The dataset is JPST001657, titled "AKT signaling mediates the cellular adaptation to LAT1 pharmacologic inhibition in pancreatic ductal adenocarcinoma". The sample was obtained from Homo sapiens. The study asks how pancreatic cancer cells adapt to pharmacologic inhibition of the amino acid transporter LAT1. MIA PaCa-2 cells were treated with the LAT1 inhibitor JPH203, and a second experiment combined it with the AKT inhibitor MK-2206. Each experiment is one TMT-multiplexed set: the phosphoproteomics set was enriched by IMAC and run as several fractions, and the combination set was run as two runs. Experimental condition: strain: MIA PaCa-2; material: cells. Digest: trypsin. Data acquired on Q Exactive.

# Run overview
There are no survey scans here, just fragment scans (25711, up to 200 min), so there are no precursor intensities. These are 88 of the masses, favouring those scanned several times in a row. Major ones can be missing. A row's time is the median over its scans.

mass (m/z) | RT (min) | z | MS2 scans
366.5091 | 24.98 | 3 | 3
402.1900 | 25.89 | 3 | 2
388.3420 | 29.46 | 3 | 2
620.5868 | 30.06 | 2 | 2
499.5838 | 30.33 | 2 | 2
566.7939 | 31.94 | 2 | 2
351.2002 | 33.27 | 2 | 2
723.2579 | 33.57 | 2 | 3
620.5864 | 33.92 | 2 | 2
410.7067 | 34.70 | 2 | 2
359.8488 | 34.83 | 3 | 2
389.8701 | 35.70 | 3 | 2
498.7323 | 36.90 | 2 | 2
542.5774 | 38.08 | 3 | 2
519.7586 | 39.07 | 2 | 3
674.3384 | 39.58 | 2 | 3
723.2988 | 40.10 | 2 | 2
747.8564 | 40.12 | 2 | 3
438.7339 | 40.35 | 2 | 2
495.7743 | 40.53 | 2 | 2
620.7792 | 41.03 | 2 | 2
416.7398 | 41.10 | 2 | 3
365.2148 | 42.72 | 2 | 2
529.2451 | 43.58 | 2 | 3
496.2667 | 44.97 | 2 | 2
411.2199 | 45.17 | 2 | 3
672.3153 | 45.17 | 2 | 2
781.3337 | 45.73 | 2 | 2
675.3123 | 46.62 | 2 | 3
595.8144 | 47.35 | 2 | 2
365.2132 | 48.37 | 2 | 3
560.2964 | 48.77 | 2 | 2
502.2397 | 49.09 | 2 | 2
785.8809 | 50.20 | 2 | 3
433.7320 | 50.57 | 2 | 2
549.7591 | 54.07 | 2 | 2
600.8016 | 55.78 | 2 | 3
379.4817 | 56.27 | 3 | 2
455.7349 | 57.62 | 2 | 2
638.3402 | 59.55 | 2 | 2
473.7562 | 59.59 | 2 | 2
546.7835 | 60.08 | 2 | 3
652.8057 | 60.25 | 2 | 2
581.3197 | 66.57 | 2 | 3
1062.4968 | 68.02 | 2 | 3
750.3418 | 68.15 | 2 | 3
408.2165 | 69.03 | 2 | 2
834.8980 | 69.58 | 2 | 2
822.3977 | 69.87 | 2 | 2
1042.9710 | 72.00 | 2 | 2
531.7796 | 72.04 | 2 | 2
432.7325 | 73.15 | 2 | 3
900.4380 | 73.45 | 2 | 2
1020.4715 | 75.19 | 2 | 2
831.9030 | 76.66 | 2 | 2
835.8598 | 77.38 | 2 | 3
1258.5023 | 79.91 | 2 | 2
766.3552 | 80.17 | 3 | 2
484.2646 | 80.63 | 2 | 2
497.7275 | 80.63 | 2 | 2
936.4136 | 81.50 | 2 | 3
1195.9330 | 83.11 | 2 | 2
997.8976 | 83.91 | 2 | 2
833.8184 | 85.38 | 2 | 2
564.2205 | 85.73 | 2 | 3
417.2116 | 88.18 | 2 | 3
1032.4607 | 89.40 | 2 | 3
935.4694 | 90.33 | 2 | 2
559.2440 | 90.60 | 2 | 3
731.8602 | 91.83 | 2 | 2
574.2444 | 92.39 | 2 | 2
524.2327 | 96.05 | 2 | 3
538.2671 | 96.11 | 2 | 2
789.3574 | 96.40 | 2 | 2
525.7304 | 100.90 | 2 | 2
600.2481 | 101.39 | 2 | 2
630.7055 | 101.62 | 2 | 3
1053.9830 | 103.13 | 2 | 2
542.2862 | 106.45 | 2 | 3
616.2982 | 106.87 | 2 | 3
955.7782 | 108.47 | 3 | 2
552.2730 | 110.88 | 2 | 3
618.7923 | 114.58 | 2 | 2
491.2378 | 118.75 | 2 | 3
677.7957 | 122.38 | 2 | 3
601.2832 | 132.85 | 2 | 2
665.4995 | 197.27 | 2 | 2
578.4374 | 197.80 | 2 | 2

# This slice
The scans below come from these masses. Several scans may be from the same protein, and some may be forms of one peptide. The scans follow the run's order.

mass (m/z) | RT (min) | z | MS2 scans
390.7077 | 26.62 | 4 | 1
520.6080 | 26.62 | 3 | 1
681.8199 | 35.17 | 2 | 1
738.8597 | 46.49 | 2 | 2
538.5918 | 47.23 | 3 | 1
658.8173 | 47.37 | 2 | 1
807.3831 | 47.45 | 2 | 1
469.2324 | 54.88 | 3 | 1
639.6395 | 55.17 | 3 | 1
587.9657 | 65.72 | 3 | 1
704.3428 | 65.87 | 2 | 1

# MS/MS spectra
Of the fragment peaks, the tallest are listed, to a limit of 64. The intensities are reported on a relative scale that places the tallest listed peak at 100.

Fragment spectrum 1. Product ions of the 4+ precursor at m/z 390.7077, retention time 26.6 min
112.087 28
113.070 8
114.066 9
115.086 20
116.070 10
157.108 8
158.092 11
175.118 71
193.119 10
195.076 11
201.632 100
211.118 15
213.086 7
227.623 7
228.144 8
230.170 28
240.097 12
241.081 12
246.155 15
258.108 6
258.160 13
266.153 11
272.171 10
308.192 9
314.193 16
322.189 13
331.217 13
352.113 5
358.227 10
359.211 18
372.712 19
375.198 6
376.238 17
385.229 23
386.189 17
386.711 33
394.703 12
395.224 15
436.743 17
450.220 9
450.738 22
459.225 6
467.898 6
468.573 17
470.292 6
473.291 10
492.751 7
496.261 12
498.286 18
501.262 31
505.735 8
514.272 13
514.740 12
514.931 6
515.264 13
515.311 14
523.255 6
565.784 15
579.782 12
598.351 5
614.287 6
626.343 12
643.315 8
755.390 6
First choice: (+229.16)-ERQEQEEARR
ID confidence: firm
From: Src substrate cortactin (CTTN, Q14247)
What each peak is:
112.087  imm. R-NH3
157.108  y1-H2O
158.092  y1-NH3
175.118  y1
193.119  y3-NH3²⁺
201.632  y3²⁺
228.144  AR internal
230.170  tag ion
240.097  QE-H2O internal
258.108  QE internal
258.160  b2²⁺
266.153  y4²⁺
314.193  y2-NH3
322.189  b3²⁺
331.217  y2
359.211  b1
385.229  y3-NH3
386.189  y6-NH3²⁺
386.711  b4²⁺
394.703  y6²⁺
450.220  y7-H2O²⁺
450.738  b5²⁺
459.225  y7²⁺
498.286  b2-NH3
514.272  y4-NH3
514.740  y8-NH3²⁺
515.264  b6²⁺
515.311  b2
523.255  y8²⁺
579.782  b7²⁺
626.343  b3-NH3
643.315  y5-NH3
755.390  b4-NH3

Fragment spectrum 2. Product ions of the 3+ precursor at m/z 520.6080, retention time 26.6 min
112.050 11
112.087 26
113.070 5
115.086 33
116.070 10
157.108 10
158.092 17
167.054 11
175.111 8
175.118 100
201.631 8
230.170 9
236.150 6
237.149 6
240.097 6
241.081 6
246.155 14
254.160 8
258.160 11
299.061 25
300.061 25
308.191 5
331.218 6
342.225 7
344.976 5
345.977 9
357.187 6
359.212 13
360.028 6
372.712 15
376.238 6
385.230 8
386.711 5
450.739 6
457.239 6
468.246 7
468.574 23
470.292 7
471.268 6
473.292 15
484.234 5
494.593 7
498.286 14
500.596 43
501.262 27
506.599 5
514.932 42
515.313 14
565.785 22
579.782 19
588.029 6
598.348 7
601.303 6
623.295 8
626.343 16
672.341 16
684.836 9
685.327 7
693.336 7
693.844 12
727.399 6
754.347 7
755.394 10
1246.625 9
Same neutral mass as scan 1, in a different charge state and at about the same time. The peaks in common include that scan's b2, b2²⁺, b4²⁺, b5²⁺, b7²⁺, y1, y2 and y3²⁺.
First choice: (+229.16)-ERQEQEEARR
ID confidence: firm
From: Src substrate cortactin (CTTN, Q14247)
What each peak is:
112.087  imm. R-NH3
157.108  y1-H2O
158.092  y1-NH3
175.118  y1
201.631  y3²⁺
230.170  tag ion
258.160  b2²⁺
331.218  y2
357.187  EAR internal
359.212  b1
385.230  y3-NH3
386.711  b4²⁺
450.739  b5²⁺
498.286  b2-NH3
514.932  prec-NH3³⁺
515.313  b2
579.782  b7²⁺
601.303  y9²⁺
626.343  b3-NH3
684.836  b9-NH3²⁺
755.394  b4-NH3

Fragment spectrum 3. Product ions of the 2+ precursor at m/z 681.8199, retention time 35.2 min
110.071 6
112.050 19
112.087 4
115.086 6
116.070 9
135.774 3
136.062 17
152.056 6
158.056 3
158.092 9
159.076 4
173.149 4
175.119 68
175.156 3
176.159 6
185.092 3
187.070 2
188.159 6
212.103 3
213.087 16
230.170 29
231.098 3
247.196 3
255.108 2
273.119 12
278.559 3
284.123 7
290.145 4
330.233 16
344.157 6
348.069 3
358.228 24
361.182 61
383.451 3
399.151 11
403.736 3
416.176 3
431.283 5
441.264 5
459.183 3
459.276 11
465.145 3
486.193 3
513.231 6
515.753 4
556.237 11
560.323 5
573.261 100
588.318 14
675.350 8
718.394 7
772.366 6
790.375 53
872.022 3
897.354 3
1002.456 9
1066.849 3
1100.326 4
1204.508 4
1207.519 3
First choice: (+229.16)-QTESDPDADR
ID confidence: firm
From: EH domain-binding protein 1 (EHBP1, Q8NDI1)
What each peak is:
112.087  imm. R-NH3
158.092  y1-NH3
159.076  DA-CO internal
175.119  y1
185.092  DP-CO internal
187.070  DA internal
213.087  DP internal
230.170  tag ion
231.098  TE internal
273.119  y2-NH3
284.123  PDA internal
290.145  y2
330.233  a1
344.157  y3-NH3
358.228  b1
361.182  y3
399.151  DPDA internal
431.283  a2
441.264  b2-H2O
459.183  y4-NH3
459.276  b2
556.237  y5-NH3
560.323  a3
573.261  y5
588.318  b3
675.350  b4
772.366  b5-H2O
790.375  b5
1002.456  b7

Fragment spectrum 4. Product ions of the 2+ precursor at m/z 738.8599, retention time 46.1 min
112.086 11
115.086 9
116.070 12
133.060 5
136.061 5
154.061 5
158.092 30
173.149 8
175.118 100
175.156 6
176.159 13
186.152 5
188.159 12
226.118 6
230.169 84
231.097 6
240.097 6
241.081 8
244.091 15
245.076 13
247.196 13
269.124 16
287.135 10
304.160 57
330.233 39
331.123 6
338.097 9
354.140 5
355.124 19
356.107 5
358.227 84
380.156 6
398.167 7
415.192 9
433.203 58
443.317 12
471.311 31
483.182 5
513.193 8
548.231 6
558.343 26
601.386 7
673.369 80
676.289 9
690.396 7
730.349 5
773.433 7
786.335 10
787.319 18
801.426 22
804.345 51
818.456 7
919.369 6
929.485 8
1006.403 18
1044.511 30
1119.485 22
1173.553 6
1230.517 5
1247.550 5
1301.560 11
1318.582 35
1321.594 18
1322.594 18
First choice: (+229.16)-QLSDQQDEER
ID confidence: firm
From: EH domain-binding protein 1 (EHBP1, Q8NDI1)
What each peak is:
112.086  imm. R-NH3
158.092  y1-NH3
175.118  y1
230.169  tag ion
244.091  DQ internal
245.076  DE internal
287.135  y2-NH3
304.160  y2
330.233  a1
331.123  SDQ internal
358.227  b1
415.192  y3-H2O
433.203  y3
443.317  a2
471.311  b2
548.231  y4
558.343  b3
673.369  b4
676.289  y5
730.349  prec-NH3²⁺
773.433  a5
786.335  y6-H2O
787.319  y6-NH3
801.426  b5
804.345  y6
919.369  y7
929.485  b6
1006.403  y8
1044.511  b7
1119.485  y9
1173.553  b8

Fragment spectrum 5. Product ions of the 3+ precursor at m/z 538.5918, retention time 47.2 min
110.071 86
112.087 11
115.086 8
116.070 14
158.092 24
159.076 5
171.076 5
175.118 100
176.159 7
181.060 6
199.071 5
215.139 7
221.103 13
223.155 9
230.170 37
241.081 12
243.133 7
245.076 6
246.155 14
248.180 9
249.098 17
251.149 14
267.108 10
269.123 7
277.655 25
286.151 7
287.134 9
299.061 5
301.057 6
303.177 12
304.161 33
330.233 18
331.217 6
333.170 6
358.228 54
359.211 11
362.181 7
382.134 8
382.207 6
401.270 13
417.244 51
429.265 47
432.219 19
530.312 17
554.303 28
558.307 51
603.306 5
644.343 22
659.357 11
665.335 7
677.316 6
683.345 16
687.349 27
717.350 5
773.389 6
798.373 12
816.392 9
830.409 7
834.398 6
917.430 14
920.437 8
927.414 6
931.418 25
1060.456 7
First choice: (+229.16)-QAEEEDEHLER
ID confidence: firm
From: EH domain-binding protein 1 (EHBP1, Q8NDI1)
What each peak is:
110.071  imm. H
112.087  imm. R-NH3
158.092  y1-NH3
175.118  y1
215.139  LE-CO internal
223.155  HL-CO internal
230.170  tag ion
243.133  LE internal
245.076  ED internal
249.098  EH-H2O internal
251.149  HL internal
267.108  EH internal
277.655  y4²⁺
286.151  y2-H2O
287.134  y2-NH3
304.161  y2
330.233  a1
333.170  y5-H2O²⁺
358.228  b1
382.134  DEH internal
401.270  a2
417.244  y3
429.265  b2
530.312  a3
554.303  y4
558.307  b3
659.357  a4
665.335  y5-H2O
683.345  y5
687.349  b4
798.373  y6
816.392  b5
927.414  y7
931.418  b6
1060.456  b7

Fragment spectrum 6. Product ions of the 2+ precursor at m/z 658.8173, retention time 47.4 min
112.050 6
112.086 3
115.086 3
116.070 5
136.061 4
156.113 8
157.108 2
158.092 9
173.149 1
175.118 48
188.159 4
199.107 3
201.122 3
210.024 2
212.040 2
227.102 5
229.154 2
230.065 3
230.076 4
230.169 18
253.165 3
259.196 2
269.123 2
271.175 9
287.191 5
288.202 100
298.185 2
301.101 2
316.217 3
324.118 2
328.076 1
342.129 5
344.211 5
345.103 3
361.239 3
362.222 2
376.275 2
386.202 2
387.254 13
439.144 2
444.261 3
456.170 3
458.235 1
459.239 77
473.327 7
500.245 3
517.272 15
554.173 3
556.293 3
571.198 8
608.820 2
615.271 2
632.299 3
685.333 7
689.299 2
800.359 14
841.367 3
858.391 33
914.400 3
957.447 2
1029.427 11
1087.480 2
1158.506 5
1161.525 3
First choice: (+229.16)-GGDPEDNDIR
ID confidence: firm
From: Mannosyl-oligosaccharide 1,2-alpha-mannosidase IB (MAN1A2, O60476)
What each peak is:
112.086  imm. R-NH3
157.108  y1-H2O
158.092  y1-NH3
175.118  y1
199.107  PE-CO internal
227.102  PE internal
230.076  DN internal
230.169  tag ion
259.196  a1
271.175  y2-NH3
287.191  b1
288.202  y2
316.217  a2
324.118  DPE-H2O internal
342.129  DPE internal
344.211  b2
345.103  DND internal
386.202  y3-NH3
456.170  PEDN internal
459.239  b3
500.245  y4-NH3
517.272  y4
556.293  b4
571.198  PEDND internal
615.271  y5-NH3
632.299  y5
685.333  b5
800.359  b6
841.367  y7-NH3
858.391  y7
914.400  b7
1029.427  b8

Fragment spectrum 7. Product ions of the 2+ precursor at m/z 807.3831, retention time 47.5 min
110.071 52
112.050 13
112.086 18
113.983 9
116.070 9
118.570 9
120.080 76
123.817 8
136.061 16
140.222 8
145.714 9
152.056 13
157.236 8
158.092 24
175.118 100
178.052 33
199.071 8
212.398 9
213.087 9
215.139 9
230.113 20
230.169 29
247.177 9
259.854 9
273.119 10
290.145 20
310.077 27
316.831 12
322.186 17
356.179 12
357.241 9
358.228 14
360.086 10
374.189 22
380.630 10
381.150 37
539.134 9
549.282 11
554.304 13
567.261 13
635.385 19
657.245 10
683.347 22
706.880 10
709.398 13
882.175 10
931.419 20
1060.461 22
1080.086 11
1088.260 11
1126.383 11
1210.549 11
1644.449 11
The same neutral mass as scan 5, at another charge and at about the same time. Recurring here: that scan's b1, b6, b7, y1, y4 and y5.
First choice: (+229.16)-QAEEEDEHLER
ID confidence: good
From: EH domain-binding protein 1 (EHBP1, Q8NDI1)
What each peak is:
110.071  imm. H
112.086  imm. R-NH3
158.092  y1-NH3
175.118  y1
230.169  tag ion
358.228  b1
554.304  y4
683.347  y5
931.419  b6
1060.461  b7

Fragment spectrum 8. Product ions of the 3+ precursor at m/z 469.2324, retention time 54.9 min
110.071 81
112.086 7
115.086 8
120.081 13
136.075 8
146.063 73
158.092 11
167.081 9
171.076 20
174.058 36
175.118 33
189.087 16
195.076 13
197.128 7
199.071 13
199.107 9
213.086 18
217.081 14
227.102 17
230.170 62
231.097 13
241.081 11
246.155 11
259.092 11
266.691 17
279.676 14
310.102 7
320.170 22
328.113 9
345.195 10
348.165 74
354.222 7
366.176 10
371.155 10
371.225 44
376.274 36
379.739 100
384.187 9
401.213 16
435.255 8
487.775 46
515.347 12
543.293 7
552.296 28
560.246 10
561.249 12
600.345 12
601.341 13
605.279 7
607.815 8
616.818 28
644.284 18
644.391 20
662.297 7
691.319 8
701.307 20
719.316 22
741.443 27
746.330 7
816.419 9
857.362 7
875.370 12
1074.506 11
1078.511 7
First choice: (+42.01)-MEESEPERK(+229.16)
ID confidence: firm
From: Probable ATP-dependent RNA helicase DDX41 (DDX41, Q9UJV9)
What each peak is:
112.086  imm. R-NH3
146.063  a1
174.058  b1
230.170  tag ion
266.691  y2²⁺
371.225  y4-NH3²⁺
376.274  y1
379.739  y4²⁺
435.255  y5-H2O²⁺
487.775  y6²⁺
515.347  y2-NH3
543.293  y7-H2O²⁺
552.296  y7²⁺
607.815  y8-H2O²⁺
616.818  y8²⁺
644.391  y3-NH3
741.443  y4-NH3

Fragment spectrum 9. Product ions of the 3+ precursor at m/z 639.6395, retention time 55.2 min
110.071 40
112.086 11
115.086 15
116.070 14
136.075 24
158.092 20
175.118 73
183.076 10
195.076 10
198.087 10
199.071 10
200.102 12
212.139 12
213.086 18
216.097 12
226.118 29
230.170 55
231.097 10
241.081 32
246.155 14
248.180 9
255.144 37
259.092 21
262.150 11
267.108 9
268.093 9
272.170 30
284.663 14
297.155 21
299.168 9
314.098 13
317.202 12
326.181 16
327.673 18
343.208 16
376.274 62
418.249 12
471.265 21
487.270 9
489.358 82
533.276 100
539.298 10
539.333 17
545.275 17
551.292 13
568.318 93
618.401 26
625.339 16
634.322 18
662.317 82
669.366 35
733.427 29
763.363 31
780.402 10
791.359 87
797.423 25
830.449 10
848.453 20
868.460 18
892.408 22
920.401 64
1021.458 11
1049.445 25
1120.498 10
First choice: (+229.16)-STDEEEEAQTPQAPR
ID confidence: firm
From: REST corepressor 3 (RCOR3, Q9P2K3)
What each peak is:
112.086  imm. R-NH3
158.092  y1-NH3
175.118  y1
200.102  AQ internal
226.118  PQ internal
230.170  tag ion
231.097  EE-CO internal
241.081  EE-H2O internal
255.144  y2-NH3
259.092  EE internal
272.170  y2
284.663  y5²⁺
297.155  PQA internal
317.202  b1
326.181  y3-NH3
343.208  y3
418.249  b2
471.265  y4
533.276  b3
551.292  y5-NH3
568.318  y5
634.322  a4
662.317  b4
669.366  y6
763.363  a5
780.402  y7-NH3
791.359  b5
797.423  y7
868.460  y8
892.408  a6
920.401  b6
1049.445  b7

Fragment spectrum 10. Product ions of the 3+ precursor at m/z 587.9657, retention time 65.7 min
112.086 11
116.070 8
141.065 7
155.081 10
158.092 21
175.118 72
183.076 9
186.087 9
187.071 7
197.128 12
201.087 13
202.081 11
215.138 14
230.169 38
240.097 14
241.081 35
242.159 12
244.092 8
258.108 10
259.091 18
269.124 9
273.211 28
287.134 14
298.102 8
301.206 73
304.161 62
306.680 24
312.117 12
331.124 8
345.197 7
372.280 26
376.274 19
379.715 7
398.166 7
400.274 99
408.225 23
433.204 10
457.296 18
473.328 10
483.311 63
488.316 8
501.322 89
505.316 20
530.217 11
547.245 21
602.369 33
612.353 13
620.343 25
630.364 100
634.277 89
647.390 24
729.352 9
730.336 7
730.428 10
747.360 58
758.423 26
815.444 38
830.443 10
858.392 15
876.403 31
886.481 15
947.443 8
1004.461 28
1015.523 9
First choice: (+229.16)-AVTEQGAELSNEER
ID confidence: firm
From: 14-3-3 protein theta (YWHAQ, P27348)
What each peak is:
112.086  imm. R-NH3
158.092  y1-NH3
175.118  y1
183.076  AE-H2O internal
186.087  QG internal
201.087  AE internal
202.081  SN internal
230.169  tag ion
240.097  EQ-H2O internal
241.081  EE-H2O internal
244.092  NE internal
258.108  EQ internal
259.091  EE internal
273.211  a1
287.134  y2-NH3
301.206  b1
304.161  y2
331.124  SNE internal
372.280  a2
400.274  b2
433.204  y3
473.328  a3
483.311  b3-H2O
501.322  b3
530.217  y4-NH3
547.245  y4
602.369  a4
612.353  b4-H2O
630.364  b4
634.277  y5
729.352  y6-H2O
730.336  y6-NH3
730.428  a5
747.360  y6
758.423  b5
815.444  b6
858.392  y7-H2O
876.403  y7
886.481  b7
947.443  y8
1004.461  y9
1015.523  b8

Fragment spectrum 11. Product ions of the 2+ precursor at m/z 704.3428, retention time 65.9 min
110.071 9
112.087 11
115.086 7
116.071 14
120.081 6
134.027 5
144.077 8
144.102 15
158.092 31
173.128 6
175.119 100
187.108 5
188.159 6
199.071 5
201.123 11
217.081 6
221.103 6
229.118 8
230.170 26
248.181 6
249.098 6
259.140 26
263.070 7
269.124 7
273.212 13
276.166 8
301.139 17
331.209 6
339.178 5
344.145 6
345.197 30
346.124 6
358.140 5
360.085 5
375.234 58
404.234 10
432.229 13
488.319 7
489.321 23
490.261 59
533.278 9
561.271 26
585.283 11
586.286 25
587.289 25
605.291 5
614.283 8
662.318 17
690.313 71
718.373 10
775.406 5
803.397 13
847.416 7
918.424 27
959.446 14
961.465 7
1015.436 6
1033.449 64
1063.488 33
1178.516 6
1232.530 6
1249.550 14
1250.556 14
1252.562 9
First choice: (+229.16)-DSEEIDDVTR
ID confidence: firm
From: RNA-binding motif protein, X-linked 2 (RBMX2, Q9Y388)
What each peak is:
112.087  imm. R-NH3
158.092  y1-NH3
173.128  VT-CO internal
175.119  y1
199.071  SE-H2O internal
201.123  VT internal
217.081  SE internal
229.118  ID internal
230.170  tag ion
259.140  y2-NH3
276.166  y2
344.145  IDD internal
345.197  b1
346.124  SEE internal
375.234  y3
404.234  a2
432.229  b2
490.261  y4
533.278  a3
561.271  b3
605.291  y5
662.318  a4
690.313  b4
718.373  y6
775.406  a5
803.397  b5
847.416  y7
918.424  b6
1015.436  b7-H2O
1033.449  b7
1063.488  y9

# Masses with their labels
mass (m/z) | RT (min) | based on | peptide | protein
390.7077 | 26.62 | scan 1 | (+229.16)-ERQEQEEARR | CTTN
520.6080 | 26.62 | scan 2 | (+229.16)-ERQEQEEARR | CTTN
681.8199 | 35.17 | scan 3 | (+229.16)-QTESDPDADR | EHBP1
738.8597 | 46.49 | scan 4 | (+229.16)-QLSDQQDEER | EHBP1
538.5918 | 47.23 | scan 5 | (+229.16)-QAEEEDEHLER | EHBP1
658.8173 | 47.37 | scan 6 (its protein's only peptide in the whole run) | (+229.16)-GGDPEDNDIR | MAN1A2 (rests on one peptide)
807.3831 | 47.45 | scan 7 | (+229.16)-QAEEEDEHLER | EHBP1
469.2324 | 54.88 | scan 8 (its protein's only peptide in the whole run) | (+42.01)-MEESEPERK(+229.16) | DDX41 (rests on one peptide)
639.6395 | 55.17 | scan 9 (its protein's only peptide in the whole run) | (+229.16)-STDEEEEAQTPQAPR | RCOR3 (rests on one peptide)
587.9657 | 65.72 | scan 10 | (+229.16)-AVTEQGAELSNEER | YWHAQ
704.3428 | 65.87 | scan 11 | (+229.16)-DSEEIDDVTR | RBMX2

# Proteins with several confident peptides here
- Scans 3, 4, 5 and 7: 3 peptides of EH domain-binding protein 1 (EHBP1, Q8NDI1). These scans cover residues 784-793, 852-861 and 1202-1212 of its 1231 residues.